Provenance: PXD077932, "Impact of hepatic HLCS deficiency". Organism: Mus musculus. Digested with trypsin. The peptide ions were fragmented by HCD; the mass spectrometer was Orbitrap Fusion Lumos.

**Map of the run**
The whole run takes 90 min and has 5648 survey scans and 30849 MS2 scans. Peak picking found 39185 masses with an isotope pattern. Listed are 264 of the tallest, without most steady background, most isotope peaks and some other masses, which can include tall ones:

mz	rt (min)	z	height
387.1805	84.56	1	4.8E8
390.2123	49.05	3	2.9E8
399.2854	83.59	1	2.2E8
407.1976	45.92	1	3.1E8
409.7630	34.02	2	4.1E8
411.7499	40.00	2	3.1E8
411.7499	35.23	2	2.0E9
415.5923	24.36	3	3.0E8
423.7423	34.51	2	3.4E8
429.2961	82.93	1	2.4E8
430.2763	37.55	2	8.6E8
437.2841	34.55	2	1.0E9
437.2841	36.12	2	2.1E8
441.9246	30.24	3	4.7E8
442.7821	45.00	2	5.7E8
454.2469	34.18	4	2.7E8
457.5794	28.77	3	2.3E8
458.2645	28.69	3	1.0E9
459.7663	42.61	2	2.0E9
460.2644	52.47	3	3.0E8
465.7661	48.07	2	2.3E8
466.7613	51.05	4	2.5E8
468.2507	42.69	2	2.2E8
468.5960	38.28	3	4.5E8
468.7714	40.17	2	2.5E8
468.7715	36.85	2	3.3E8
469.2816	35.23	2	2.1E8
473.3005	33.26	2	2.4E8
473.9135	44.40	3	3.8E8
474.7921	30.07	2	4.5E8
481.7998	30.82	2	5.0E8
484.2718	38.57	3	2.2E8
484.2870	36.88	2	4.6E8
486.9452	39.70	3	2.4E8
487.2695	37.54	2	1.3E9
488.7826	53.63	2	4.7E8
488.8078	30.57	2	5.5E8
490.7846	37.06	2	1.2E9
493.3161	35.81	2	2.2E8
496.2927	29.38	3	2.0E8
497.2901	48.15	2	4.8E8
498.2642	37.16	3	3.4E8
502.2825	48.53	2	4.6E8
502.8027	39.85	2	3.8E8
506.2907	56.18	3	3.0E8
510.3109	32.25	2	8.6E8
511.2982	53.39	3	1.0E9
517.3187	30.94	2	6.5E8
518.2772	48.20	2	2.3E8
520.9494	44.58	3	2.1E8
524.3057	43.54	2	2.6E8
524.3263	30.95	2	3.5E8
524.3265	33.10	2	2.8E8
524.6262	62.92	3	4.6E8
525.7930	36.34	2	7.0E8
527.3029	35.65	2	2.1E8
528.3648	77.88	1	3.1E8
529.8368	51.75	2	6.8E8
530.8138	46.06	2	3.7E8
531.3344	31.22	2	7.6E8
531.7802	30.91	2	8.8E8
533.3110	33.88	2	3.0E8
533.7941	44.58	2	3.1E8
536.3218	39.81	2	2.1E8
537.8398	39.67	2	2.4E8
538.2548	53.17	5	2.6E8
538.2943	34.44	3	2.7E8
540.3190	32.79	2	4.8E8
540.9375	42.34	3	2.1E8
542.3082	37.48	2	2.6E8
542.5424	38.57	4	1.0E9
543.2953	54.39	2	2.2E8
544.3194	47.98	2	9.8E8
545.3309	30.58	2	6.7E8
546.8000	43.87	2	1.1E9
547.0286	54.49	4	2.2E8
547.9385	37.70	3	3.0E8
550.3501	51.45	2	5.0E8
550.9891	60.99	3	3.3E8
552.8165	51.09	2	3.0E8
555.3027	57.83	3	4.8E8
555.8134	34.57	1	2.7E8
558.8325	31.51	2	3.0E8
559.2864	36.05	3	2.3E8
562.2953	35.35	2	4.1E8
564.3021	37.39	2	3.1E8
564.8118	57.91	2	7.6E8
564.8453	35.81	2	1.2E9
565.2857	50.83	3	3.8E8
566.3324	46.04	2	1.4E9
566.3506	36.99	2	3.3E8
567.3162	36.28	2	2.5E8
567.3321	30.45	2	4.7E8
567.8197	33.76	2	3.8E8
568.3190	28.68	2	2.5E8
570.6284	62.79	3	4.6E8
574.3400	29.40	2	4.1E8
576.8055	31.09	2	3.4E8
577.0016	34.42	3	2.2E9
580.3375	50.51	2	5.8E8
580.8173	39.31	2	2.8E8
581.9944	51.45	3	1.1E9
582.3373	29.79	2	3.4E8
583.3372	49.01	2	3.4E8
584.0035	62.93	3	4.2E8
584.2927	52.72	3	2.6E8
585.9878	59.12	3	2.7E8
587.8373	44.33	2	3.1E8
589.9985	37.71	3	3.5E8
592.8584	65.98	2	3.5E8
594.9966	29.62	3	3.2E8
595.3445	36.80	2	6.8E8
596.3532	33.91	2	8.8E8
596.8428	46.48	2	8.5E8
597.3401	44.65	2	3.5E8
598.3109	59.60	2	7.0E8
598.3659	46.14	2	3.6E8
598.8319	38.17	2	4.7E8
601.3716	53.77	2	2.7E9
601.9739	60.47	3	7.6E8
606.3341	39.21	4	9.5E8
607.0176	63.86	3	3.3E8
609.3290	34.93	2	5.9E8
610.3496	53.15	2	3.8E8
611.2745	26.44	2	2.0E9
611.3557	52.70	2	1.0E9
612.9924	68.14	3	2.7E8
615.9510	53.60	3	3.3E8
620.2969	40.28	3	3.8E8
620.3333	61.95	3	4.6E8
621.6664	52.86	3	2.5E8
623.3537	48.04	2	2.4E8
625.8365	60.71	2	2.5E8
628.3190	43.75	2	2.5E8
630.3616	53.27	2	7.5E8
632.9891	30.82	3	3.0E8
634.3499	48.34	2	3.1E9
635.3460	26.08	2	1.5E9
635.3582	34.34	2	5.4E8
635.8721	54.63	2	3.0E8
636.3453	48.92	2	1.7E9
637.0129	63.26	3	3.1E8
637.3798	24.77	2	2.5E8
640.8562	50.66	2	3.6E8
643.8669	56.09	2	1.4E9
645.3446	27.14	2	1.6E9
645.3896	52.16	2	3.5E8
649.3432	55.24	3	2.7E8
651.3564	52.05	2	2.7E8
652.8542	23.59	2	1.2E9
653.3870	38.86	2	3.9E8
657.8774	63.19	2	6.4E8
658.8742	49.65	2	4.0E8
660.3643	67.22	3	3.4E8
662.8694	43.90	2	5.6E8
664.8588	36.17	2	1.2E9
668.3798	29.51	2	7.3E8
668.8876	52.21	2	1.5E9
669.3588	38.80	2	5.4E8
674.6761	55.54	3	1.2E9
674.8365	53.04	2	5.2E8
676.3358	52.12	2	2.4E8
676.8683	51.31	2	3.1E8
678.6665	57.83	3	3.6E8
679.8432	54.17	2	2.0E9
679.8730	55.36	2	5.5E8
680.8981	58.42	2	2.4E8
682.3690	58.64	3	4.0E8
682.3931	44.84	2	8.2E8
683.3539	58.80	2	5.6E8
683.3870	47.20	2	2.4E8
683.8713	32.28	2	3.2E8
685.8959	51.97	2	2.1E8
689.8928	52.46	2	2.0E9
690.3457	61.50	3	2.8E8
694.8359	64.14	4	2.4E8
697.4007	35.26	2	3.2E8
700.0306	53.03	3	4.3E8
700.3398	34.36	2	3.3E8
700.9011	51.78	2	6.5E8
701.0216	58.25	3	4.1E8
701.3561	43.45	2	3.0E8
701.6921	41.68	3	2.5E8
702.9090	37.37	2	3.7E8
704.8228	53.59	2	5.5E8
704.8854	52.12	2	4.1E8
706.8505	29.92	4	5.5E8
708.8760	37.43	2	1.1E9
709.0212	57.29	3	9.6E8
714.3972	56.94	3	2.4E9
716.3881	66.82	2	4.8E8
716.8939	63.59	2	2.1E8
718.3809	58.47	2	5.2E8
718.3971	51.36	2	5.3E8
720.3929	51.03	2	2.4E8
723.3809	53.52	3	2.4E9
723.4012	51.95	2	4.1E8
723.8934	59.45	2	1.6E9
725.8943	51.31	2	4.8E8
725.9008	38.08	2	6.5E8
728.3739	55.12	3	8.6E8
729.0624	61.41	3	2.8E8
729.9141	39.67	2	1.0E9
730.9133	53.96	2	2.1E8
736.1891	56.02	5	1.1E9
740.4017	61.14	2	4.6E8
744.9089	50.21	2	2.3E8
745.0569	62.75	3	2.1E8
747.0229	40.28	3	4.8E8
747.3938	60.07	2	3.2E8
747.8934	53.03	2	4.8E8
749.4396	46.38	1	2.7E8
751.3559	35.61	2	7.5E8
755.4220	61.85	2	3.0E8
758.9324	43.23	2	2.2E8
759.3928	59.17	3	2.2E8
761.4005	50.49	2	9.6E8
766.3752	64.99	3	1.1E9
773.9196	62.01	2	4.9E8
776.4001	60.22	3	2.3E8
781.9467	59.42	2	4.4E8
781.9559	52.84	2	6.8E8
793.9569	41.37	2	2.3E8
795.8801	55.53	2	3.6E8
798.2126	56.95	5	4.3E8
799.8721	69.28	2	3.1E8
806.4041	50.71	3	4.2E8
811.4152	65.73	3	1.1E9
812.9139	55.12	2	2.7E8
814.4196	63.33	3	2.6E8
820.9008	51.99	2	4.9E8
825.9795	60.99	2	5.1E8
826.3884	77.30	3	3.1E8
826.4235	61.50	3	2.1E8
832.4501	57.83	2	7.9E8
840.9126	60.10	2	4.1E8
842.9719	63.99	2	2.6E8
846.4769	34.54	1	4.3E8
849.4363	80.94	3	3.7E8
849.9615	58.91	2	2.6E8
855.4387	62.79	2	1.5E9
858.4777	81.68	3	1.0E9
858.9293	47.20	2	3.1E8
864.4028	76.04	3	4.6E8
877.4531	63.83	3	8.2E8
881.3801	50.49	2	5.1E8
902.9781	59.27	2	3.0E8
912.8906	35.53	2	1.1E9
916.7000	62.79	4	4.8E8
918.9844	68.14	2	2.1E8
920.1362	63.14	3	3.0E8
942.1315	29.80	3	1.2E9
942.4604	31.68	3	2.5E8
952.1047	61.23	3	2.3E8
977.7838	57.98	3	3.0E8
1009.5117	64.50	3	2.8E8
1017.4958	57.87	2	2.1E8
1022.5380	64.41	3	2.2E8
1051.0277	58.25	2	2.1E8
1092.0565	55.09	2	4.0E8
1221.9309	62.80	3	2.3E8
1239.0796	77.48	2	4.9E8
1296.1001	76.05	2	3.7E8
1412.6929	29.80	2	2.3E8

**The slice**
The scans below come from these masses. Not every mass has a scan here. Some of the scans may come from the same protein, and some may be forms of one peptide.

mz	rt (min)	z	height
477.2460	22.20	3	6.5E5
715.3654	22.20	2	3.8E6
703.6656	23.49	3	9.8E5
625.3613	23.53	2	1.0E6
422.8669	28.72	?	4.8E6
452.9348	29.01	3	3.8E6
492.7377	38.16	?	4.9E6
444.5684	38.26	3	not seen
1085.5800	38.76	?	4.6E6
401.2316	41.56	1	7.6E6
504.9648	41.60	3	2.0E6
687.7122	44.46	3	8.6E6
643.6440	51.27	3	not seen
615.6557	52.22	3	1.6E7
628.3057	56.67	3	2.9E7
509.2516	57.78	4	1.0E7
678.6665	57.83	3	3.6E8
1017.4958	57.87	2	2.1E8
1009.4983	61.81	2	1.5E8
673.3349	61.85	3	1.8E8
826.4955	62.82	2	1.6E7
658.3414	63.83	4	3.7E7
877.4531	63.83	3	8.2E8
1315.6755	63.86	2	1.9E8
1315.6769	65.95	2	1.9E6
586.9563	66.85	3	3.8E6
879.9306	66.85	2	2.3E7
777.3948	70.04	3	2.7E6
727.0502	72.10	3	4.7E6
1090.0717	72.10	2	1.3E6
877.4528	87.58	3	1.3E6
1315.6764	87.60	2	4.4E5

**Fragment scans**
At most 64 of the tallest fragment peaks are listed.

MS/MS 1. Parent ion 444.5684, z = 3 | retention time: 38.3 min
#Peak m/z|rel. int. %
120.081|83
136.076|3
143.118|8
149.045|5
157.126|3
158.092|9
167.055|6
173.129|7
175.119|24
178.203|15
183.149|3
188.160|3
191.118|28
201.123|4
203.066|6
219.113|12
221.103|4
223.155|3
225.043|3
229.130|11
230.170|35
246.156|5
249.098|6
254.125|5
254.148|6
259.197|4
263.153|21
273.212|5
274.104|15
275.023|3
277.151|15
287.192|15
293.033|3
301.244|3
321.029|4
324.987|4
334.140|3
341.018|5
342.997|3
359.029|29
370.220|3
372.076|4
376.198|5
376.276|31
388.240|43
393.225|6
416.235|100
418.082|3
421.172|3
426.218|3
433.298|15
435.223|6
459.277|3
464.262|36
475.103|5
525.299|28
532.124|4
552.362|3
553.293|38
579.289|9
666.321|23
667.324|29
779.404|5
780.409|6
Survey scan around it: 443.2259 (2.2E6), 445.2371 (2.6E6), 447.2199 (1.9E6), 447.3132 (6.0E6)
Peak annotations: y1 at 175.12 | y2 at 246.16 | y3 at 393.23 | y4 at 464.26 | y5 at 579.29 | y6 at 666.32 | y7 at 779.40 | b1 at 287.19 | b2 at 416.24 | b3 at 553.29 | b3++ at 277.15 | y1-NH3 at 158.09 | y2-NH3 at 229.13 | y3-NH3 at 376.20 | a1 at 259.20 | a2 at 388.24 | a3 at 525.30 | internal LS-CO at 173.13 | internal AF-CO at 191.12 | internal LS at 201.12 | internal SD at 203.07 | internal AF at 219.11 | internal SDA at 274.10 | internal DAF at 334.14 | internal SDAF at 421.17 | F immonium at 120.08 | tag ion at 230.17
Leading candidate: [TMT6plex]-GEHLSDAFAR
Estimated probability: 99%
Protein: Glutathione S-transferase theta-1 (Gstt1, Q64471)

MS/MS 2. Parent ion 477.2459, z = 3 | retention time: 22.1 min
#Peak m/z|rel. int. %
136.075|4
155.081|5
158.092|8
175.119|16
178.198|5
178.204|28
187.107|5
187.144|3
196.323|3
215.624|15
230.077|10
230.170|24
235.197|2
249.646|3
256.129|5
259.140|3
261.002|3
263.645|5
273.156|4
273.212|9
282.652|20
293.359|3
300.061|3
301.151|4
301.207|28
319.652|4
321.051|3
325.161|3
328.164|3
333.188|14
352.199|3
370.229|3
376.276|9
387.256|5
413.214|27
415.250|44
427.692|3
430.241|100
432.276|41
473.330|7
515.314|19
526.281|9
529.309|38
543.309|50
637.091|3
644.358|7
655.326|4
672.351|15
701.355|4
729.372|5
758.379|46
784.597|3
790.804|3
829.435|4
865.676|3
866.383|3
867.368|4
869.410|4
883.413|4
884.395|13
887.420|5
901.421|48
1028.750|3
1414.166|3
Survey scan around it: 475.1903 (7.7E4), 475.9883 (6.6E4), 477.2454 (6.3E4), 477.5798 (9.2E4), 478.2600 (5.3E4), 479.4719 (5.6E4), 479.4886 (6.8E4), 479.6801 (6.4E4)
Peak annotations: y1 at 175.12 | y3 at 333.19 | y4 at 430.24 | y4++ at 215.62 | y5 at 529.31 | y7 at 701.36 | y8 at 758.38 | y9 at 887.42 | b1 at 301.21 | b2 at 415.25 | b3 at 543.31 | b4 at 672.35 | b5 at 729.37 | b7 at 901.42 | y1-NH3 at 158.09 | y2-NH3 at 259.14 | y4-NH3 at 413.21 | y9-H2O at 869.41 | b3-NH3 at 526.28 | b4-NH3 at 655.33 | b7-H2O at 883.41 | b7-NH3 at 884.40 | a1 at 273.21 | a2 at 387.26 | a3 at 515.31 | a4 at 644.36 | internal PG at 155.08 | internal GGD at 230.08 | internal PGT at 256.13 | tag ion at 230.17
Leading candidate: [TMT6plex]-ANQEGGDVPGTR
Estimated probability: 99%
Protein: Low density lipoprotein receptor adapter protein 1 (Ldlrap1, Q8C142)

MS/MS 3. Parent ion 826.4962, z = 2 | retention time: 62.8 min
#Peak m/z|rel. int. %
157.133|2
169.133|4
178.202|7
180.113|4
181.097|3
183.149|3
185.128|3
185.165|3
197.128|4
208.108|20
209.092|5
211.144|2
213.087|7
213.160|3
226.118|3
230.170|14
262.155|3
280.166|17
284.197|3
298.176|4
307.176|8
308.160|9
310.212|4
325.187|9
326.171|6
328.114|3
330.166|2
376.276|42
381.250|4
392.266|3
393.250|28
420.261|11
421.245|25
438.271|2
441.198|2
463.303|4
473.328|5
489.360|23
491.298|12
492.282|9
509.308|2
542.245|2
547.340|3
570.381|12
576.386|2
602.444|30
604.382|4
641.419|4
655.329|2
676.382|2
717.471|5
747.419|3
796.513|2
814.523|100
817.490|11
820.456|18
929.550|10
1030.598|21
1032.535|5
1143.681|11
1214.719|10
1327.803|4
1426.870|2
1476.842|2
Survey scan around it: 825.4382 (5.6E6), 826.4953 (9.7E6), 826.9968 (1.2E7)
Peak annotations: y1 at 376.28 | y2 at 489.36 | y3 at 602.44 | y4 at 717.47 | y5 at 814.52 | y6 at 929.55 | y7 at 1030.60 | y8 at 1143.68 | y9 at 1214.72 | y10 at 1327.80 | y11 at 1426.87 | b2 at 226.12 | b3 at 325.19 | b4 at 438.27 | b5 at 509.31 | y5-H2O at 796.51 | b2-H2O at 208.11 | b2-NH3 at 209.09 | b3-H2O at 307.18 | b3-NH3 at 308.16 | b4-H2O at 420.26 | b4-NH3 at 421.25 | b5-H2O at 491.30 | b5-NH3 at 492.28 | b6-H2O at 604.38 | b8-H2O at 820.46 | b10-H2O at 1032.54 | p-H2O++ at 817.49 | internal LA-CO at 157.13 | internal PV-CO at 169.13 | internal LA at 185.13 | internal VL-CO at 185.17 | internal PV at 197.13 | internal DP at 213.09 | internal VL at 213.16 | internal VLA at 284.20 | internal PVL at 310.21 | internal PDI at 326.17 | internal DPD at 328.11 | internal ITD at 330.17 | internal PVLA at 381.25 | internal DPDI at 441.20 | tag ion at 230.17
Leading candidate: QPVLAITDPDIIK[TMT6plex]
Estimated probability: 99%
Protein: Cytochrome P450 3A13 (Cyp3a13, Q64464)

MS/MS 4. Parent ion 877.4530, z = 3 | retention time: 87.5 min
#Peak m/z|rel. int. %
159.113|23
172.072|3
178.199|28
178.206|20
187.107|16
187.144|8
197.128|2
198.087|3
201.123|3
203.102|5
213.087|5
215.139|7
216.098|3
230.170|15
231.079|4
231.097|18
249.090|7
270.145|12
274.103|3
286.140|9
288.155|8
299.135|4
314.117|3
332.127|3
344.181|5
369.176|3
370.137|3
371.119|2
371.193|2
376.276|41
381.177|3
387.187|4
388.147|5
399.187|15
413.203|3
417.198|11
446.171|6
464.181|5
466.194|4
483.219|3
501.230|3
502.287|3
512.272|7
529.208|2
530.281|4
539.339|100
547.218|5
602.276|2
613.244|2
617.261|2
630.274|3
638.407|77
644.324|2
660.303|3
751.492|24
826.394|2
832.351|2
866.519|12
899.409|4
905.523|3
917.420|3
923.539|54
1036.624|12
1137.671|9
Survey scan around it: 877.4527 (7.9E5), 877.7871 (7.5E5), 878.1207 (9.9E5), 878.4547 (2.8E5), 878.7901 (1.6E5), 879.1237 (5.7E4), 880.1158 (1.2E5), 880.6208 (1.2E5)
Peak annotations: y1 at 376.28 | y2 at 539.34 | y3 at 638.41 | y4 at 751.49 | y5 at 866.52 | y6 at 923.54 | y7 at 1036.62 | y8 at 1137.67 | b2 at 187.11 | b3 at 288.16 | b4 at 417.20 | b5 at 530.28 | b6 at 644.32 | b9 at 917.42 | y6-H2O at 905.52 | b3-H2O at 270.15 | b4-H2O at 399.19 | b5-H2O at 512.27 | b9-H2O at 899.41 | a2 at 159.11 | a5 at 502.29 | internal NG at 172.07 | internal TI-CO at 187.14 | internal TI-H2O at 197.13 | internal TN-H2O at 198.09 | internal VT at 201.12 | internal TE-CO at 203.10 | internal TE-H2O at 213.09 | internal TI at 215.14 | internal TN at 216.10 | internal TM[Oxidation]-H2O at 231.08 | internal TE at 231.10 | internal TM[Oxidation] at 249.09 | internal GDT at 274.10 | internal LGD at 286.14 | internal TEL at 344.18 | internal GDTI at 387.19 | internal NGDT at 388.15 | internal TNTM[Oxidation] at 464.18 | tag ion at 230.17
Leading candidate: SVTELNGDTITNTM[Oxidation]TLGDIVYK[TMT6plex]
Estimated probability: 99%
Protein: Fatty acid-binding protein, liver (Fabp1, P12710)

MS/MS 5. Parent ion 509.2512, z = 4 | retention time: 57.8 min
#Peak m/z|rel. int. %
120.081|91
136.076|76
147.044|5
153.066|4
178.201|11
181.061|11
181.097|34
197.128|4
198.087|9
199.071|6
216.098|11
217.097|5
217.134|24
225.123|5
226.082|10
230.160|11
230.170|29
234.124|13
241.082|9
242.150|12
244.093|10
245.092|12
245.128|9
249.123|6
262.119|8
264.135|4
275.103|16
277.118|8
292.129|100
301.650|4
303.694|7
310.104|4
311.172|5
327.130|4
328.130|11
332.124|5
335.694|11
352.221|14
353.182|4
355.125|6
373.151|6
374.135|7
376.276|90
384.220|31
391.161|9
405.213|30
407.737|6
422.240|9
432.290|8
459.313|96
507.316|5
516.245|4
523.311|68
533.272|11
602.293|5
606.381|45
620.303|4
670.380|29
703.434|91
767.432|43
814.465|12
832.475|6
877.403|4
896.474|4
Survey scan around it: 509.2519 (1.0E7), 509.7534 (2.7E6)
Peak annotations: y1 at 376.28 | y2 at 523.31 | y3 at 670.38 | y3++ at 335.69 | y4 at 767.43 | y4++ at 384.22 | y5 at 896.47 | b2 at 292.13 | b3 at 405.21 | b4 at 533.27 | b5 at 620.30 | b7 at 877.40 | y2-CH4SO at 459.31 | y3-CH4SO at 606.38 | y3-CH4SO++ at 303.69 | y4-CH4SO at 703.43 | y4-CH4SO++ at 352.22 | y5-CH4SO at 832.48 | b2-NH3 at 275.10 | b4-NH3 at 516.25 | b5-H2O at 602.29 | a2 at 264.14 | internal QS-H2O at 198.09 | internal QS at 216.10 | internal PF-CO at 217.13 | internal EN-H2O at 226.08 | internal NF-CO at 234.12 | internal QL at 242.15 | internal EN at 244.09 | internal PF at 245.13 | internal FE-CO at 249.12 | internal NF at 262.12 | internal FE at 277.12 | internal ENF-H2O at 373.15 | internal ENF at 391.16 | F immonium at 120.08 | Y immonium at 136.08 | tag ion at 230.17
Leading candidate: YQLQSQENFEPFM[Oxidation]K[TMT6plex]
Estimated probability: 99%
Protein: Fatty acid-binding protein, liver (Fabp1, P12710)

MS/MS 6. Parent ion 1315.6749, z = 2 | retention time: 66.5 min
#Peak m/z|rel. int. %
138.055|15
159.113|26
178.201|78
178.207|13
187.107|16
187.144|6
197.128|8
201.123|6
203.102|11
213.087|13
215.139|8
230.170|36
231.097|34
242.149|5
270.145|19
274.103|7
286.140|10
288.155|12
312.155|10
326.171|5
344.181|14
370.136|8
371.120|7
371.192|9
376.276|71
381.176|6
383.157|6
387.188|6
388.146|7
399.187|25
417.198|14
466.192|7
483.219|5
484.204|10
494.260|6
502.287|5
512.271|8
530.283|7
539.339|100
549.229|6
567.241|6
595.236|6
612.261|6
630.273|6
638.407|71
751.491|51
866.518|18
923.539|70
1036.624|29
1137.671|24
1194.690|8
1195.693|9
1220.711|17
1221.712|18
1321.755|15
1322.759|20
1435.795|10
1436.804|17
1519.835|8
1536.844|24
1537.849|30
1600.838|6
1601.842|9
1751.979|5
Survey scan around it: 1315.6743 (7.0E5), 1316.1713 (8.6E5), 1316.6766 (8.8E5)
Same neutral mass as scan 4, in a different charge state, but 21 min earlier. Recurring here: that scan's y1, y2, y3, y4, y5, y6, y7 and y8.
Peak annotations: y1 at 376.28 | y2 at 539.34 | y3 at 638.41 | y4 at 751.49 | y5 at 866.52 | y6 at 923.54 | y7 at 1036.62 | y8 at 1137.67 | y12 at 1600.84 | b2 at 187.11 | b3 at 288.16 | b4 at 417.20 | b5 at 530.28 | y9-CH4SO at 1220.71 | y10-CH4SO at 1321.76 | y11-CH4SO at 1435.80 | y12-CH4SO at 1536.84 | b3-H2O at 270.15 | b4-H2O at 399.19 | b5-H2O at 512.27 | a2 at 159.11 | a5 at 502.29 | internal TI-CO at 187.14 | internal TI-H2O at 197.13 | internal VT at 201.12 | internal TE-CO at 203.10 | internal TE-H2O at 213.09 | internal TI at 215.14 | internal TE at 231.10 | internal GDT at 274.10 | internal LGD at 286.14 | internal TEL-H2O at 326.17 | internal TEL at 344.18 | internal GDTI at 387.19 | internal NGDT at 388.15 | tag ion at 230.17 | y9-CH4SO isotope at 1221.71 | y10-CH4SO isotope at 1322.76 | y12-CH4SO isotope at 1537.85 | y12 isotope at 1601.84
Leading candidate: SVTELNGDTITNTM[Oxidation]TLGDIVYK[TMT6plex]
Estimated probability: 99%
Protein: Fatty acid-binding protein, liver (Fabp1, P12710)

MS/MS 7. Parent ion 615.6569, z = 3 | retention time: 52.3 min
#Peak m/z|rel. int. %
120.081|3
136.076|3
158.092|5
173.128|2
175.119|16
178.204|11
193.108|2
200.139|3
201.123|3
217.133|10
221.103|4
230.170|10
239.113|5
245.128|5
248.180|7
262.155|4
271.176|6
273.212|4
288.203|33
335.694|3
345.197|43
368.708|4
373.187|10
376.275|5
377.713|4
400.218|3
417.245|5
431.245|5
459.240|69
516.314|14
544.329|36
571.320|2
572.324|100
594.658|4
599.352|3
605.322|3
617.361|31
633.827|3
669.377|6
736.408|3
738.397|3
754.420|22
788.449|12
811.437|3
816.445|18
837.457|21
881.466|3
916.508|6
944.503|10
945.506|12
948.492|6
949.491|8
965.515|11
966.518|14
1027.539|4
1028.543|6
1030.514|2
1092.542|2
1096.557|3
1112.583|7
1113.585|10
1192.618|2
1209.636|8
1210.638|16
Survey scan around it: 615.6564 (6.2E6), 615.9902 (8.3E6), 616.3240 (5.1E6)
Peak annotations: y1 at 175.12 | y2 at 288.20 | y3 at 417.25 | y4 at 516.31 | y5 at 617.36 | y6 at 754.42 | y6++ at 377.71 | b1 at 345.20 | b2 at 459.24 | b3 at 572.32 | b4 at 669.38 | b5 at 816.45 | b6 at 944.50 | y1-NH3 at 158.09 | y2-NH3 at 271.18 | y3-NH3 at 400.22 | y5-H2O at 599.35 | y6-H2O at 736.41 | y6-H2O++ at 368.71 | y7-CH4SO at 837.46 | y8-CH4SO at 965.52 | y9-CH4SO at 1112.58 | y10-CH4SO at 1209.64 | b7-CH4SO at 1027.54 | a2 at 431.25 | a3 at 544.33 | a5 at 788.45 | a6 at 916.51 | internal TV-CO at 173.13 | internal TV at 201.12 | internal PF-CO at 217.13 | internal HT-H2O at 221.10 | internal HT at 239.11 | internal PF at 245.13 | internal PFQ at 373.19 | F immonium at 120.08 | tag ion at 230.17
Leading candidate: [TMT6plex]-N[Deamidated]NIPFQM[Oxidation]HTVELR
Estimated probability: 98%
Protein: Glutathione S-transferase theta-1 (Gstt1, Q64471)

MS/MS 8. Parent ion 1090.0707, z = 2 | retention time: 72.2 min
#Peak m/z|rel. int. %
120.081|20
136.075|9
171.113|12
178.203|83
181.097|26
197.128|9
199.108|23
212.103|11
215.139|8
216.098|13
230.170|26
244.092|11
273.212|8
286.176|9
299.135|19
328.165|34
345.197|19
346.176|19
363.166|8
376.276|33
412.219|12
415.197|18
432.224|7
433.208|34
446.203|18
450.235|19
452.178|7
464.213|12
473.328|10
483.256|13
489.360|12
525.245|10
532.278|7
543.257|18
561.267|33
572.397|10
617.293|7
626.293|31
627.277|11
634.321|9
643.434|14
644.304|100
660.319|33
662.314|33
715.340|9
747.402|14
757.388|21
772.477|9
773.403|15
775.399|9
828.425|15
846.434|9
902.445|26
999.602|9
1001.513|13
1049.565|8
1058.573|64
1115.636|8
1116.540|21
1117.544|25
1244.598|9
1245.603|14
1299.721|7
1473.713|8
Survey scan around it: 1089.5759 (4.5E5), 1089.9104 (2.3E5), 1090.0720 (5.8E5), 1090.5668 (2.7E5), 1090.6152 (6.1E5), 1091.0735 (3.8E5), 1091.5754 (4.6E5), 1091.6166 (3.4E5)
Peak annotations: y1 at 376.28 | y2 at 489.36 | b1 at 345.20 | b3 at 660.32 | b4 at 773.40 | b5 at 902.45 | b6 at 1001.51 | b7 at 1116.54 | b8 at 1244.60 | y3-CH4SO at 572.40 | y4-CH4SO at 643.43 | y5-CH4SO at 772.48 | y7-CH4SO at 999.60 | tag ion at 230.17 | b7 isotope at 1117.54 | b8 isotope at 1245.60
Leading candidate: [TMT6plex]-DWEIEVDQVEAM[Oxidation]IK[TMT6plex]
Estimated probability: 99%
Protein: Interferon-inducible GTPase 1 (Iigp1, Q9QZ85)

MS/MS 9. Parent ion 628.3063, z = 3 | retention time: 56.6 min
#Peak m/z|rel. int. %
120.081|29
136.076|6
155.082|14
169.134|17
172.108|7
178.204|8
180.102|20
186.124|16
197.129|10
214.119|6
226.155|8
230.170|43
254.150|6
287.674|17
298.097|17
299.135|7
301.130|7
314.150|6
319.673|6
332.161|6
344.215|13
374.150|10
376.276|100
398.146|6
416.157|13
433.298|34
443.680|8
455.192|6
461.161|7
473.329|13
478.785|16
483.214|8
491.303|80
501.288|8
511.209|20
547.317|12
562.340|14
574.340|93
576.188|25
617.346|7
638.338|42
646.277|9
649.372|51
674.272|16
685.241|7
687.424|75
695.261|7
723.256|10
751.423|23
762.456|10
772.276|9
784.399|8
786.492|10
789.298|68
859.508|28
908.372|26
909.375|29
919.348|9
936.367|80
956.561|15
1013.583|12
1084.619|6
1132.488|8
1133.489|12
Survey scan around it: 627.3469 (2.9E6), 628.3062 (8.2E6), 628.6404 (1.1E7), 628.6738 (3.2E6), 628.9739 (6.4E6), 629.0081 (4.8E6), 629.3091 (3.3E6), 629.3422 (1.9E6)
Peak annotations: y1 at 376.28 | y2 at 491.30 | y3 at 638.34 | y3++ at 319.67 | y4 at 751.42 | b2 at 214.12 | b3 at 374.15 | b4 at 511.21 | b5 at 674.27 | b6 at 789.30 | b7 at 936.37 | b9 at 1132.49 | y3-CH4SO at 574.34 | y3-CH4SO++ at 287.67 | y4-CH4SO at 687.42 | y5-CH4SO at 786.49 | b6-NH3 at 772.28 | b7-NH3 at 919.35 | a2 at 186.12 | a4 at 483.21 | a5 at 646.28 | a7 at 908.37 | internal HYD at 416.16 | internal C[Carbamidomethyl]HY at 461.16 | internal C[Carbamidomethyl]HYD at 576.19 | F immonium at 120.08 | Y immonium at 136.08 | tag ion at 230.17 | a7 isotope at 909.38
Leading candidate: NVC[Carbamidomethyl]HYDFPVLM[Oxidation]DK[TMT6plex]
Estimated probability: 99%
Protein: Interferon-inducible GTPase 1 (Iigp1, Q9QZ85)

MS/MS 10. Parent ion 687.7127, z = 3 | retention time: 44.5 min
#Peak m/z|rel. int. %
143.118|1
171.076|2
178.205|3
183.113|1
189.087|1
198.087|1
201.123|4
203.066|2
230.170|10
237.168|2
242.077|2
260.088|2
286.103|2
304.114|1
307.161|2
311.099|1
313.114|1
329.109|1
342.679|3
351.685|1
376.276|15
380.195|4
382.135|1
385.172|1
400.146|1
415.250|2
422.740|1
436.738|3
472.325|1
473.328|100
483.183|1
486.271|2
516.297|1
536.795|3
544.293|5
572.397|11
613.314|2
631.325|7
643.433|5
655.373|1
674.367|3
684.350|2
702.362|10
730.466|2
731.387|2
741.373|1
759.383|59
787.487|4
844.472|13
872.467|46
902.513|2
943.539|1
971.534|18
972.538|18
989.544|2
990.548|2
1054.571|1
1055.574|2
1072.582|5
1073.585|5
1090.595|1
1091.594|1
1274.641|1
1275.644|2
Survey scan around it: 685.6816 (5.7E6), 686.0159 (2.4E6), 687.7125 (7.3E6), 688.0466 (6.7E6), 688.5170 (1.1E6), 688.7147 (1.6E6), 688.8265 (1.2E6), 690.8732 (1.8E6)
Peak annotations: y1 at 376.28 | y2 at 473.33 | y2++ at 237.17 | y3 at 572.40 | y4 at 643.43 | y5 at 730.47 | y6 at 787.49 | y7 at 902.51 | y8 at 989.54 | y9 at 1090.60 | b2 at 415.25 | b3 at 544.29 | b4 at 631.33 | b5 at 702.36 | b6 at 759.38 | b7 at 872.47 | b8 at 971.53 | b9 at 1072.58 | b11 at 1274.64 | y8-H2O++ at 486.27 | y9-H2O++ at 536.80 | b4-H2O at 613.31 | b5-H2O at 684.35 | b6-H2O at 741.37 | b9-H2O at 1054.57 | a3 at 516.30 | a5 at 674.37 | a6 at 731.39 | a7 at 844.47 | a8 at 943.54 | internal TS-H2O at 171.08 | internal VT-H2O at 183.11 | internal TS at 189.09 | internal VT at 201.12 | internal SD at 203.07 | internal SDG-H2O at 242.08 | internal SDG at 260.09 | internal TSD-H2O at 286.10 | internal TSD at 304.11 | tag ion at 230.17 | b8 isotope at 972.54 | b9 isotope at 1073.59 | y9 isotope at 1091.59 | b11 isotope at 1275.64
Leading candidate: [TMT6plex]-GQESAGIVTSDGSAVPK[TMT6plex]
Estimated probability: 99%
Protein: Amidophosphoribosyltransferase (Ppat, Q8CIH9)

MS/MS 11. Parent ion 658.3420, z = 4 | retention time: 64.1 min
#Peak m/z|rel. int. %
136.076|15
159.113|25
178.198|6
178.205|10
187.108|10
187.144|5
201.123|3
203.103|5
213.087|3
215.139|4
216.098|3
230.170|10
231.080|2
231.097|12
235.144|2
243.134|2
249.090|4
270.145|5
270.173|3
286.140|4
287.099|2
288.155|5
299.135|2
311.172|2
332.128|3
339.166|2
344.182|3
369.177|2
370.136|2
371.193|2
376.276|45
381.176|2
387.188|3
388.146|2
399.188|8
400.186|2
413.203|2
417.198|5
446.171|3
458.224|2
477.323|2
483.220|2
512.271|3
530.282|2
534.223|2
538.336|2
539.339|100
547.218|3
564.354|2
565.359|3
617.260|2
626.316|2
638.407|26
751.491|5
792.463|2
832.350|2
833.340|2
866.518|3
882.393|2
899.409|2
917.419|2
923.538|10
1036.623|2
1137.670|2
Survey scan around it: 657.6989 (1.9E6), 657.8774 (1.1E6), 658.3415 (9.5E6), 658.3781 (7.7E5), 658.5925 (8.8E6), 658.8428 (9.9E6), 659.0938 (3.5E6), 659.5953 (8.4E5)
The same neutral mass as scan 4, in a different charge state, but 23 min earlier. The peaks in common include scan 4's y1, y2, y3, y4, y5, y6, y7 and y8.
Peak annotations: y1 at 376.28 | y2 at 539.34 | y2++ at 270.17 | y3 at 638.41 | y4 at 751.49 | y5 at 866.52 | y6 at 923.54 | y7 at 1036.62 | y8 at 1137.67 | b2 at 187.11 | b3 at 288.16 | b4 at 417.20 | b5 at 530.28 | b9 at 917.42 | b3-H2O at 270.15 | b4-H2O at 399.19 | b5-H2O at 512.27 | b6-H2O at 626.32 | b9-H2O at 899.41 | a2 at 159.11 | internal TI-CO at 187.14 | internal VT at 201.12 | internal TE-CO at 203.10 | internal TE-H2O at 213.09 | internal TI at 215.14 | internal TN at 216.10 | internal TM[Oxidation]-H2O at 231.08 | internal TE at 231.10 | internal EL at 243.13 | internal TM[Oxidation] at 249.09 | internal LGD at 286.14 | internal NGD at 287.10 | internal TEL at 344.18 | internal GDTI at 387.19 | internal NGDT at 388.15 | internal TELN at 458.22 | Y immonium at 136.08 | tag ion at 230.17
Leading candidate: SVTELNGDTITNTM[Oxidation]TLGDIVYK[TMT6plex]
Estimated probability: 99%
Protein: Fatty acid-binding protein, liver (Fabp1, P12710)

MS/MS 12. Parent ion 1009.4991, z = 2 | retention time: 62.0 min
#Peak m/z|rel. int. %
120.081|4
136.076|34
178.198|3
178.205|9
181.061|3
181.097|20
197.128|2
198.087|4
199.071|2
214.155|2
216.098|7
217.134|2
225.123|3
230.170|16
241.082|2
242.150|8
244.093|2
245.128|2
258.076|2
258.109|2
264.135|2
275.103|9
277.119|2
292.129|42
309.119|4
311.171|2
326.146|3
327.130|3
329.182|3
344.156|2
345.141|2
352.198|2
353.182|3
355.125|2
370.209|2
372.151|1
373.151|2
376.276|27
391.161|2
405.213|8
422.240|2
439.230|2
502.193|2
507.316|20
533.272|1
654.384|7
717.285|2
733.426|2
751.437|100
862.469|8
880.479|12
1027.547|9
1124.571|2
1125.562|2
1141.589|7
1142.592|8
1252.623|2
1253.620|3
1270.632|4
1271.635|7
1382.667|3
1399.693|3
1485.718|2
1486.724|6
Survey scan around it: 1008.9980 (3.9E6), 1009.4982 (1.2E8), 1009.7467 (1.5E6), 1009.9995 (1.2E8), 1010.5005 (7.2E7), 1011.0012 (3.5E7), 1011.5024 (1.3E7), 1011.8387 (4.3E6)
Against scan 5, this peptide measures about 15.99 Da lighter. Shared peaks include that scan's b2, b3, b4 and y1. Shifted by that mass: that scan's y2 to 507.32, y3 to 654.38, y4 to 751.44, y5 to 880.48.
Peak annotations: y1 at 376.28 | y2 at 507.32 | y3 at 654.38 | y4 at 751.44 | y5 at 880.48 | y6 at 1027.55 | y7 at 1141.59 | y8 at 1270.63 | y10 at 1485.72 | b2 at 292.13 | b3 at 405.21 | b4 at 533.27 | y4-H2O at 733.43 | y5-H2O at 862.47 | y7-NH3 at 1124.57 | y8-H2O at 1252.62 | b2-NH3 at 275.10 | a2 at 264.14 | internal QS-H2O at 198.09 | internal QL-CO at 214.16 | internal QS at 216.10 | internal PF-CO at 217.13 | internal QL at 242.15 | internal EN at 244.09 | internal PF at 245.13 | internal QE at 258.11 | internal FE at 277.12 | internal LQS-H2O at 311.17 | internal QSQ-H2O at 326.15 | internal SQE-H2O at 327.13 | internal LQS at 329.18 | internal QSQ at 344.16 | internal SQE at 345.14 | internal QLQ at 370.21 | internal QEN at 372.15 | internal ENF-H2O at 373.15 | internal ENF at 391.16 | F immonium at 120.08 | Y immonium at 136.08 | tag ion at 230.17 | y7 isotope at 1142.59 | y8-H2O isotope at 1253.62
Leading candidate: YQLQSQENFEPFMK[TMT6plex]
Estimated probability: 99%
Protein: Fatty acid-binding protein, liver (Fabp1, P12710)

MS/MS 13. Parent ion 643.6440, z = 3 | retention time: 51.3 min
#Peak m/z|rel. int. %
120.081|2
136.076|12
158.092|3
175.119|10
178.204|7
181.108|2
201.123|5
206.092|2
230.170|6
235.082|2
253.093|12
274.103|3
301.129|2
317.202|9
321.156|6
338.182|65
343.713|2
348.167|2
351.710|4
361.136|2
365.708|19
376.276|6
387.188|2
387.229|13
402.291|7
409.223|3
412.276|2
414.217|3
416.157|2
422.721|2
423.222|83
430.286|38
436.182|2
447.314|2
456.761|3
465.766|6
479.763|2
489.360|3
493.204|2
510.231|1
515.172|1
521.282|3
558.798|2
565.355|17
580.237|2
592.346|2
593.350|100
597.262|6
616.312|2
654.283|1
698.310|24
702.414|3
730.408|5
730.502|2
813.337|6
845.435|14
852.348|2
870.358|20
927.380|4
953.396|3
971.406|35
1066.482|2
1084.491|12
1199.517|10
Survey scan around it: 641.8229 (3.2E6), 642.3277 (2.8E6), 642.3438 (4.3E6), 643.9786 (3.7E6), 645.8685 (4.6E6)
Peak annotations: y1 at 175.12 | y2 at 338.18 | y4 at 510.23 | y5 at 597.26 | y6 at 698.31 | y7 at 813.34 | y8 at 870.36 | y9 at 971.41 | y10 at 1084.49 | y11 at 1199.52 | b1 at 317.20 | b2 at 430.29 | b3 at 593.35 | b4 at 730.41 | b4++ at 365.71 | b5 at 845.44 | b5++ at 423.22 | b6++ at 479.76 | b8++ at 558.80 | b9++ at 616.31 | y1-NH3 at 158.09 | y2-NH3 at 321.16 | y3-NH3 at 436.18 | y4-NH3 at 493.20 | y5-NH3 at 580.24 | y8-H2O at 852.35 | y9-H2O at 953.40 | y10-H2O at 1066.48 | b2-H2O at 412.28 | b5-H2O++ at 414.22 | b7-H2O++ at 521.28 | a2 at 402.29 | a3 at 565.36 | a4 at 702.41 | internal HD at 253.09 | internal TGD at 274.10 | internal YH at 301.13 | internal GDTS at 361.14 | internal DITG at 387.19 | internal YHD at 416.16 | Y immonium at 136.08 | tag ion at 230.17
Leading candidate: [TMT6plex]-SLYHDITGDTSGDYR
Estimated probability: 99%
Protein: Annexin A11 (Anxa11, P97384)

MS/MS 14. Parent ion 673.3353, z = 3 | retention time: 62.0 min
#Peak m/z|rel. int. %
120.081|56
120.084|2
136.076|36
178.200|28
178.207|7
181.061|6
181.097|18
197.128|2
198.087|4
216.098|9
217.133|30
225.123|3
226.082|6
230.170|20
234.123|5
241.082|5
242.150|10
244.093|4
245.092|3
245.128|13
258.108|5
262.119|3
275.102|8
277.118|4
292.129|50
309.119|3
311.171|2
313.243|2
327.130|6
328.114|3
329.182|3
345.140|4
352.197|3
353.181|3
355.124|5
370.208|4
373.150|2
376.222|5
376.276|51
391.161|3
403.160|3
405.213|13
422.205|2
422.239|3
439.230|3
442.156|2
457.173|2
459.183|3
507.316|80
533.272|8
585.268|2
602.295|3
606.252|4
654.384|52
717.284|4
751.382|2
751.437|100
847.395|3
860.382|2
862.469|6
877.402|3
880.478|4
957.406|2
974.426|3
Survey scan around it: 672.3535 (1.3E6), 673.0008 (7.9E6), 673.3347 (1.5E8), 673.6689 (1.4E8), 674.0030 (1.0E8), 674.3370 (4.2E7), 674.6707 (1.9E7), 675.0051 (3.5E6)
The same neutral mass as scan 12, at another charge and at about the same time. Recurring here: that scan's b2, b3, b4, y1, y2, y3, y4 and y5.
Peak annotations: y1 at 376.28 | y2 at 507.32 | y3 at 654.38 | y4 at 751.44 | y4++ at 376.22 | y5 at 880.48 | b2 at 292.13 | b3 at 405.21 | b4 at 533.27 | b7 at 877.40 | y5-H2O at 862.47 | b2-NH3 at 275.10 | b5-H2O at 602.30 | b7-NH3 at 860.38 | b8-NH3 at 974.43 | internal QS-H2O at 198.09 | internal QS at 216.10 | internal PF-CO at 217.13 | internal EN-H2O at 226.08 | internal NF-CO at 234.12 | internal QL at 242.15 | internal EN at 244.09 | internal PF at 245.13 | internal QE at 258.11 | internal NF at 262.12 | internal FE at 277.12 | internal LQS-H2O at 311.17 | internal SQE-H2O at 327.13 | internal LQS at 329.18 | internal SQE at 345.14 | internal QLQ at 370.21 | internal ENF-H2O at 373.15 | internal ENF at 391.16 | internal SQEN at 459.18 | F immonium at 120.08 | Y immonium at 136.08 | tag ion at 230.17
Leading candidate: YQLQSQENFEPFMK[TMT6plex]
Estimated probability: 99%
Protein: Fatty acid-binding protein, liver (Fabp1, P12710)

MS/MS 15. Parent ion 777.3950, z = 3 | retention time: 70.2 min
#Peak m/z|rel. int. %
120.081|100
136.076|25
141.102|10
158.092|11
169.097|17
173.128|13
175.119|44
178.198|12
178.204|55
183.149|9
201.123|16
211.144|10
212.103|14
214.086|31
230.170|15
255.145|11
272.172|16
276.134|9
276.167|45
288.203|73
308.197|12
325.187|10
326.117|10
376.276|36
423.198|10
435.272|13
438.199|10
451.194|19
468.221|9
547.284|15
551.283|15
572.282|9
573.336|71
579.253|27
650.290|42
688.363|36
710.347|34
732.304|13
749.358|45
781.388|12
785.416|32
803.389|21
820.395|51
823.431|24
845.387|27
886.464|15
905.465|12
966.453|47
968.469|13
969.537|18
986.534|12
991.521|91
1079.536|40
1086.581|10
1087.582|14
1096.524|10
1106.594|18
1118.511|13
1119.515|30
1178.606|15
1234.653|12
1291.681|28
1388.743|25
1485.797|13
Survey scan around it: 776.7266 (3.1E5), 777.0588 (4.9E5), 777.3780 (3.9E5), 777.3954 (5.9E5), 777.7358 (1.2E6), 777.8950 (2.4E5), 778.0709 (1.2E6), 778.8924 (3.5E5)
Peak annotations: y1 at 175.12 | y2 at 272.17 | y5 at 573.34 | y6 at 688.36 | y7 at 803.39 | y8 at 966.45 | y9 at 1079.54 | y10 at 1178.61 | y11 at 1291.68 | y12 at 1388.74 | y13 at 1485.80 | b6 at 732.30 | b7 at 845.39 | y1-NH3 at 158.09 | y2-NH3 at 255.15 | b7-CH4SO at 781.39 | internal LPP at 308.20 | internal PNL at 325.19 | internal PEPN at 438.20 | internal PEPNL at 551.28 | F immonium at 120.08 | Y immonium at 136.08
Leading candidate: FM[Oxidation]PEPNLPPLVLYDDTSLPR
Estimated probability: 85%
Other candidates: FMPEP[Oxidation]NLPPLVLYDDTSLPR (confidence 5%); FMP[Oxidation]EPNLPPLVLYDDTSLPR (confidence 5%)
Protein: Glutamyl-tRNA(Gln) amidotransferase subunit B, mitochondrial (Gatb, Q99JT1)

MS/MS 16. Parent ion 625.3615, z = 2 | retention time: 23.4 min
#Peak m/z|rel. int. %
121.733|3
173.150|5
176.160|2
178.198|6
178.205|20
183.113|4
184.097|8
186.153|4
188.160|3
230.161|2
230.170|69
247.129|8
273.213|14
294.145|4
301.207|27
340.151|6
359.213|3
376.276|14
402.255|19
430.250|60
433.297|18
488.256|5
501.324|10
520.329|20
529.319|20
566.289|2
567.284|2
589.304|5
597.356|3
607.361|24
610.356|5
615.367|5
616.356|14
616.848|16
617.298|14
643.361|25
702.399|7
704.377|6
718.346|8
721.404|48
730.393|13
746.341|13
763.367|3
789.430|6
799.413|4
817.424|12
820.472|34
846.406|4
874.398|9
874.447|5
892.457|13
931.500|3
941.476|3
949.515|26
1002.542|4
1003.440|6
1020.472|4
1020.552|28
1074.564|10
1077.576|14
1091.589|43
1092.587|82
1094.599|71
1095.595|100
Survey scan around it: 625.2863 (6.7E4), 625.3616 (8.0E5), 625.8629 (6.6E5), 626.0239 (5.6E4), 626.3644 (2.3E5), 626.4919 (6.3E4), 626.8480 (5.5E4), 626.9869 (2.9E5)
Peak annotations: y1 at 376.28 | y2 at 433.30 | y3 at 520.33 | y4 at 607.36 | y5 at 721.40 | y6 at 820.47 | y7 at 949.52 | b1 at 301.21 | b2 at 430.25 | b3 at 529.32 | b4 at 643.36 | b5 at 730.39 | b6 at 817.42 | b7 at 874.45 | y5-NH3 at 704.38 | y7-H2O at 931.50 | b6-H2O at 799.41 | a1 at 273.21 | a2 at 402.26 | a3 at 501.32 | a4 at 615.37 | a5 at 702.40 | a6 at 789.43 | p-H2O++ at 616.36 | p-NH3++ at 616.85 | tag ion at 230.17
Leading candidate: [TMT6plex]-AEVNSSGK[TMT6plex]
Estimated probability: 99%
Protein: Ubiquitin-conjugating enzyme E2 J1 (Ube2j1, Q9JJZ4)

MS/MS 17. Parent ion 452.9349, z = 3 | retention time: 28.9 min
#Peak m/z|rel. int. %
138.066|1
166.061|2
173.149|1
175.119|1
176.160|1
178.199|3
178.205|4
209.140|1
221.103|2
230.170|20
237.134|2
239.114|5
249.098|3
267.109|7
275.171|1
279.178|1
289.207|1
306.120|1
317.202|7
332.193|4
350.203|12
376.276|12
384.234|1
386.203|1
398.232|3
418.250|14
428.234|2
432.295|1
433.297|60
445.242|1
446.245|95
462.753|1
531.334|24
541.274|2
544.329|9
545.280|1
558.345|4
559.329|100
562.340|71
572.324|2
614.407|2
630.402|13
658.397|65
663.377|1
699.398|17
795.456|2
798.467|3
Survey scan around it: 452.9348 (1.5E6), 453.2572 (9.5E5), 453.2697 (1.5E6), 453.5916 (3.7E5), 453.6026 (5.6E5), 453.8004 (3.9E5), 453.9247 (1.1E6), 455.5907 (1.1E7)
Peak annotations: y1 at 376.28 | y2 at 433.30 | y3 at 562.34 | y4 at 699.40 | y4++ at 350.20 | y5 at 798.47 | b1 at 317.20 | b2 at 446.25 | b3 at 559.33 | b4 at 658.40 | b5 at 795.46 | b5++ at 398.23 | b6++ at 462.75 | y3-H2O at 544.33 | b2-H2O at 428.23 | a1 at 289.21 | a2 at 418.25 | a3 at 531.33 | a4 at 630.40 | internal VH-CO at 209.14 | internal VH at 237.13 | internal HE-CO at 239.11 | internal HE-H2O at 249.10 | internal HE at 267.11 | tag ion at 230.17
Leading candidate: [TMT6plex]-SEIVHEGK[TMT6plex]
Estimated probability: 99%
Protein: Fatty acid-binding protein, liver (Fabp1, P12710)

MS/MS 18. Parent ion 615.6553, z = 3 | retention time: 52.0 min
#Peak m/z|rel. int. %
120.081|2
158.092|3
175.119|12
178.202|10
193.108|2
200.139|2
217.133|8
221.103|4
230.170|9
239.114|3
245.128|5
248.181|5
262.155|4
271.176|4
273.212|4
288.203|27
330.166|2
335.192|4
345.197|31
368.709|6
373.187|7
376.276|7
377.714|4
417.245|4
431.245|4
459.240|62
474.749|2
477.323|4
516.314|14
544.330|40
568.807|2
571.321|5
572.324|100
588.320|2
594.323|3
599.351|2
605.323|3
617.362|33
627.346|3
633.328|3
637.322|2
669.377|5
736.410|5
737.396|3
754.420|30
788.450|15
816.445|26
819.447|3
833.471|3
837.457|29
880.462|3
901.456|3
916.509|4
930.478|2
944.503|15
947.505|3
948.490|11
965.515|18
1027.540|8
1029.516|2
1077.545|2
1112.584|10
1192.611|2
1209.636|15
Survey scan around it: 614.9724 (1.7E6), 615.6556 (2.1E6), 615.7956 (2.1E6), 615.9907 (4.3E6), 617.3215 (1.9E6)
The same precursor as scan 7 and at about the same time. The peaks in common include that scan's b6, y1, y2, y3, y4, y5, y6 and y6++.
Peak annotations: y1 at 175.12 | y2 at 288.20 | y3 at 417.25 | y4 at 516.31 | y5 at 617.36 | y6 at 754.42 | y6++ at 377.71 | y7 at 901.46 | y8 at 1029.52 | y10++ at 637.32 | b1 at 345.20 | b2 at 459.24 | b3 at 572.32 | b4 at 669.38 | b5 at 816.45 | b6 at 944.50 | y1-NH3 at 158.09 | y2-NH3 at 271.18 | y5-H2O at 599.35 | y6-H2O at 736.41 | y6-NH3 at 737.40 | y6-H2O++ at 368.71 | y7-CH4SO at 837.46 | y8-CH4SO at 965.52 | y9-CH4SO at 1112.58 | y10-CH4SO at 1209.64 | y10-CH4SO++ at 605.32 | b7-CH4SO at 1027.54 | a2 at 431.25 | a3 at 544.33 | a5 at 788.45 | a6 at 916.51 | p-CH4SO+++ at 594.32 | internal PF-CO at 217.13 | internal HT-H2O at 221.10 | internal HT at 239.11 | internal PF at 245.13 | internal TVE at 330.17 | internal PFQ at 373.19 | F immonium at 120.08 | tag ion at 230.17
Leading candidate: [TMT6plex]-N[Deamidated]NIPFQM[Oxidation]HTVELR
Estimated probability: 98%
Protein: Glutathione S-transferase theta-1 (Gstt1, Q64471)

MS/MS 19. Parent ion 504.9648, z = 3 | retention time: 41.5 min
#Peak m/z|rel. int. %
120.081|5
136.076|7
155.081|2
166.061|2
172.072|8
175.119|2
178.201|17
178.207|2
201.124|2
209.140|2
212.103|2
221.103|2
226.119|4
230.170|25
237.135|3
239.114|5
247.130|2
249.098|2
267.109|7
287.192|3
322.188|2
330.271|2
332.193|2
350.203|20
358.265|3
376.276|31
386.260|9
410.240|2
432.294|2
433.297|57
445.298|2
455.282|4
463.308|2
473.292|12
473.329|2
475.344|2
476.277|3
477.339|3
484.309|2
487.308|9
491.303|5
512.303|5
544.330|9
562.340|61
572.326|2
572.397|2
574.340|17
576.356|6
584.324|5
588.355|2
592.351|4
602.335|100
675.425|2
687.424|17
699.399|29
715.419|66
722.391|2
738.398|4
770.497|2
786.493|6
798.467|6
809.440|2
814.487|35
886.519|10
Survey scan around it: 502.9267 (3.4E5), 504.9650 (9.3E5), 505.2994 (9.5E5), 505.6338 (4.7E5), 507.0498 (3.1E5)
Compared with scan 17, the neutral mass is about 156.09 Da heavier. Shared peaks include scan 17's y1, y2, y3, y4, y4++ and y5. Shifted by that mass, divided by the ion's charge: that scan's b1 to 473.29 (b3 here), b2 to 602.34 (b4 here), b3 to 715.42 (b5 here), b4 to 814.49 (b6 here), b5++ to 476.28 (b7++ here).
Peak annotations: y1 at 376.28 | y2 at 433.30 | y3 at 562.34 | y4 at 699.40 | y4++ at 350.20 | y5 at 798.47 | b1 at 287.19 | b2 at 386.26 | b3 at 473.29 | b4 at 602.34 | b5 at 715.42 | b6 at 814.49 | b7++ at 476.28 | y3-H2O at 544.33 | b3-H2O at 455.28 | b4-H2O at 584.32 | a2 at 358.27 | a3 at 445.30 | a4 at 574.34 | a5 at 687.42 | a6 at 786.49 | internal VH-CO at 209.14 | internal VH at 237.14 | internal HE-CO at 239.11 | internal HE-H2O at 249.10 | internal HE at 267.11 | tag ion at 230.17
Leading candidate: [TMT6plex]-GVSEIVHEGK[TMT6plex]
Estimated probability: 99%
Protein: Fatty acid-binding protein, liver (Fabp1, P12710)

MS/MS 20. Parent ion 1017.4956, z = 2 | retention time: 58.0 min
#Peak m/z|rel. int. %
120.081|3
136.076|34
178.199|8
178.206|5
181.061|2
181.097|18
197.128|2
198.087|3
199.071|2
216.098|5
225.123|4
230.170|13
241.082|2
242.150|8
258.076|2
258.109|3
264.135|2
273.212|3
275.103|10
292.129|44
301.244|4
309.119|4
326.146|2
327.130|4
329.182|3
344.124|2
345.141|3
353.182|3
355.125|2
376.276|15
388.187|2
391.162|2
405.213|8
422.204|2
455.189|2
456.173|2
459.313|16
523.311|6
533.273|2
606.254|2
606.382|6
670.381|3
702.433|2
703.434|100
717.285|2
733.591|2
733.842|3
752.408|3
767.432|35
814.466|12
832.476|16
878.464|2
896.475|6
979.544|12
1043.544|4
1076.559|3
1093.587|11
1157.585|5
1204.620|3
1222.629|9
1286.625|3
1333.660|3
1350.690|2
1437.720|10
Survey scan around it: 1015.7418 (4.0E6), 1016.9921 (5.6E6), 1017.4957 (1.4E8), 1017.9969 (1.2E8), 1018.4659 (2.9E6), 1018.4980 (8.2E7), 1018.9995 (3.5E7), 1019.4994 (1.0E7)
Same neutral mass as scan 5, at another charge and at about the same time. Recurring here: scan 5's b2, b3, b4, y1, y2, y3, y4 and y5.
Peak annotations: y1 at 376.28 | y2 at 523.31 | y3 at 670.38 | y4 at 767.43 | y5 at 896.48 | y6 at 1043.54 | y7 at 1157.59 | y8 at 1286.63 | b2 at 292.13 | b3 at 405.21 | b4 at 533.27 | y2-CH4SO at 459.31 | y3-CH4SO at 606.38 | y4-CH4SO at 703.43 | y5-CH4SO at 832.48 | y5-H2O at 878.46 | y6-CH4SO at 979.54 | y7-CH4SO at 1093.59 | y8-CH4SO at 1222.63 | y9-CH4SO at 1350.69 | y10-CH4SO at 1437.72 | b2-NH3 at 275.10 | b3-NH3 at 388.19 | a2 at 264.14 | internal SQE-H2O at 327.13 | internal LQS at 329.18 | internal SQE at 345.14 | internal ENF at 391.16 | F immonium at 120.08 | Y immonium at 136.08 | tag ion at 230.17
Leading candidate: YQLQSQENFEPFM[Oxidation]K[TMT6plex]
Estimated probability: 99%
Protein: Fatty acid-binding protein, liver (Fabp1, P12710)

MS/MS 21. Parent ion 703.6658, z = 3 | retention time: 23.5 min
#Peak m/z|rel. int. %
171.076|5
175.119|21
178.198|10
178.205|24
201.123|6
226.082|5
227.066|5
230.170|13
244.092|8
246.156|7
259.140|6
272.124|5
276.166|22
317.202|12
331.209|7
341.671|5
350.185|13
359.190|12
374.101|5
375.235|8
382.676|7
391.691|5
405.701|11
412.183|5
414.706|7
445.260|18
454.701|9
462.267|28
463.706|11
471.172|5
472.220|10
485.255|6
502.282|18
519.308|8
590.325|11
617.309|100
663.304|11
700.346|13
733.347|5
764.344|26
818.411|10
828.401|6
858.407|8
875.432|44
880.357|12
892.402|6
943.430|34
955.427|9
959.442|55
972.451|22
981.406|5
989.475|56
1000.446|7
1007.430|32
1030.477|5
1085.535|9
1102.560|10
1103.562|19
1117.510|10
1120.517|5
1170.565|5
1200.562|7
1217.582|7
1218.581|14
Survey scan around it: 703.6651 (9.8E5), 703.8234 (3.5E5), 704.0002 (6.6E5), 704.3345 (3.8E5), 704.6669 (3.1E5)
Peak annotations: y1 at 175.12 | y2 at 276.17 | y3 at 375.24 | y4 at 462.27 | y5 at 590.33 | y7 at 818.41 | y8 at 875.43 | y9 at 989.48 | y10 at 1102.56 | y11 at 1217.58 | b1 at 317.20 | b2 at 445.26 | b3 at 502.28 | b4 at 617.31 | b5 at 764.34 | b6 at 892.40 | b7 at 1007.43 | b8 at 1120.52 | y2-NH3 at 259.14 | y8-NH3 at 858.41 | y9-NH3 at 972.45 | y10-NH3 at 1085.54 | y11-NH3 at 1200.56 | b3-NH3 at 485.26 | b5-CH4SO at 700.35 | b6-CH4SO at 828.40 | b7-CH4SO at 943.43 | b9-CH4SO at 1170.57 | internal VT at 201.12 | internal QD at 244.09 | tag ion at 230.17
Leading candidate: [TMT6plex]-SQGDM[Oxidation]QDLNGNNQSVTR
Estimated probability: 99%
Protein: Signal transducer and activator of transcription 3 (Stat3, P42227)

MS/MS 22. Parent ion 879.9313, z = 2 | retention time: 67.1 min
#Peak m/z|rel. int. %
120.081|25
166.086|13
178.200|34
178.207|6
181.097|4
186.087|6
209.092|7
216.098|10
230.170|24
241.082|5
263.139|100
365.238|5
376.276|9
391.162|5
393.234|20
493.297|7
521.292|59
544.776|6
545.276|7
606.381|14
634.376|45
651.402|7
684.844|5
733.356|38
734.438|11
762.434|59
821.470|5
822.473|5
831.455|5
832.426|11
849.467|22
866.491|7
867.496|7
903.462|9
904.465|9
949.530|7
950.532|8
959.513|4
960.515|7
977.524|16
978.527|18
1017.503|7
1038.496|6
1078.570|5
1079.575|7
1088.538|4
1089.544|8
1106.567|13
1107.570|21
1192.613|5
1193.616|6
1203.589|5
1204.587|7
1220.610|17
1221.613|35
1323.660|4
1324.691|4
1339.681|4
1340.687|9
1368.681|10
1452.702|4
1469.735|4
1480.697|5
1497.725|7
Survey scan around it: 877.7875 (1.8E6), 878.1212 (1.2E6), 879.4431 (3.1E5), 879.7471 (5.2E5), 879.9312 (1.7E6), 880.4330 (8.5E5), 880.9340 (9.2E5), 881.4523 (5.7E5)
Peak annotations: y1 at 166.09 | y2 at 263.14 | b1 at 393.23 | b2 at 521.29 | b3 at 634.38 | b4 at 762.43 | b5 at 849.47 | b6 at 977.52 | b7 at 1106.57 | b8 at 1220.61 | b5-H2O at 831.46 | b6-H2O at 959.51 | b7-NH3 at 1089.54 | b8-NH3 at 1203.59 | a1 at 365.24 | a2 at 493.30 | a3 at 606.38 | a4 at 734.44 | a5 at 821.47 | a6 at 949.53 | a7 at 1078.57 | a8 at 1192.61 | internal QS at 216.10 | internal ENF at 391.16 | F immonium at 120.08 | tag ion at 230.17 | b6 isotope at 978.53 | a8 isotope at 1193.62 | b8-NH3 isotope at 1204.59
Leading candidate: [TMT6plex]-YQLQSQENFEPF
Estimated probability: 99%
Protein: Fatty acid-binding protein, liver (Fabp1, P12710)

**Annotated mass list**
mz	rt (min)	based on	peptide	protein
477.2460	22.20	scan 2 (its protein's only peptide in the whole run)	[TMT6plex]-ANQEGGDVPGTR	Ldlrap1 (rests on one peptide)
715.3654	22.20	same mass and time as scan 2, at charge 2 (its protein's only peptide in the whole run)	[TMT6plex]-ANQEGGDVPGTR	Ldlrap1 (rests on one peptide)
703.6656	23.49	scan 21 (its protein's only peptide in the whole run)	[TMT6plex]-SQGDM[Oxidation]QDLNGNNQSVTR	Stat3 (rests on one peptide)
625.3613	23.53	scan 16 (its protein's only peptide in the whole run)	[TMT6plex]-AEVNSSGK[TMT6plex]	Ube2j1 (rests on one peptide)
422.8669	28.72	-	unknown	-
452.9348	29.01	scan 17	[TMT6plex]-SEIVHEGK[TMT6plex]	Fabp1
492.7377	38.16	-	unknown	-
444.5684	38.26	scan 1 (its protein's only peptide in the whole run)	[TMT6plex]-GEHLSDAFAR	Gstt1 (rests on one peptide)
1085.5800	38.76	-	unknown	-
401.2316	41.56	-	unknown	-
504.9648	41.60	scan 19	[TMT6plex]-GVSEIVHEGK[TMT6plex]	Fabp1
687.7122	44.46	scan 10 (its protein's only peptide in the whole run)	[TMT6plex]-GQESAGIVTSDGSAVPK[TMT6plex]	Ppat (rests on one peptide)
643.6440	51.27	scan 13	[TMT6plex]-SLYHDITGDTSGDYR	Anxa11
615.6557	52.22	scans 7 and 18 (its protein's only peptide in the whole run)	[TMT6plex]-N[Deamidated]NIPFQM[Oxidation]HTVELR	Gstt1 (rests on one peptide)
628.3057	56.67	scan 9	NVC[Carbamidomethyl]HYDFPVLM[Oxidation]DK[TMT6plex]	Iigp1
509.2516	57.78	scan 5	YQLQSQENFEPFM[Oxidation]K[TMT6plex]	Fabp1
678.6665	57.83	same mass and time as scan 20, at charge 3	YQLQSQENFEPFM[Oxidation]K[TMT6plex]	Fabp1
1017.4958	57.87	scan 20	YQLQSQENFEPFM[Oxidation]K[TMT6plex]	Fabp1
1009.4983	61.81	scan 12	YQLQSQENFEPFMK[TMT6plex]	Fabp1
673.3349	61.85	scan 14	YQLQSQENFEPFMK[TMT6plex]	Fabp1
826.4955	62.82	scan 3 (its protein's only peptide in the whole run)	QPVLAITDPDIIK[TMT6plex]	Cyp3a13 (rests on one peptide)
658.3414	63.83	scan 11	SVTELNGDTITNTM[Oxidation]TLGDIVYK[TMT6plex]	Fabp1
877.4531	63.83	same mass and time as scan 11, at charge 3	SVTELNGDTITNTM[Oxidation]TLGDIVYK[TMT6plex]	Fabp1
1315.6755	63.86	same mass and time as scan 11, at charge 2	SVTELNGDTITNTM[Oxidation]TLGDIVYK[TMT6plex]	Fabp1
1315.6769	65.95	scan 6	SVTELNGDTITNTM[Oxidation]TLGDIVYK[TMT6plex]	Fabp1
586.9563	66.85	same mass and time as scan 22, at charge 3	[TMT6plex]-YQLQSQENFEPF	Fabp1
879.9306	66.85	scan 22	[TMT6plex]-YQLQSQENFEPF	Fabp1
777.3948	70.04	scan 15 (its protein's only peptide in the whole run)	FM[Oxidation]PEPNLPPLVLYDDTSLPR (site uncertain)	Gatb (rests on one peptide)
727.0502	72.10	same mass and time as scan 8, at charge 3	[TMT6plex]-DWEIEVDQVEAM[Oxidation]IK[TMT6plex]	Iigp1
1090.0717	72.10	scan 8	[TMT6plex]-DWEIEVDQVEAM[Oxidation]IK[TMT6plex]	Iigp1
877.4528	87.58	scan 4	SVTELNGDTITNTM[Oxidation]TLGDIVYK[TMT6plex]	Fabp1
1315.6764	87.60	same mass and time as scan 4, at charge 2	SVTELNGDTITNTM[Oxidation]TLGDIVYK[TMT6plex]	Fabp1

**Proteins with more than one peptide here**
- Scans 1, 7 and 18: 2 peptides of Glutathione S-transferase theta-1 (Gstt1, Q64471). These scans cover residues 24-36 and 38-47 of its 240 residues.
- Scans 4, 5, 6, 11, 12, 14, 17, 19, 20 and 22: 5 peptides of Fatty acid-binding protein, liver (Fabp1, P12710). These scans cover residues 7-20, 37-46 and 100-121 of its 127 residues.
- Scans 8 and 9: 2 peptides of Interferon-inducible GTPase 1 (Iigp1, Q9QZ85). These scans cover residues 234-246 and 333-346 of its 413 residues.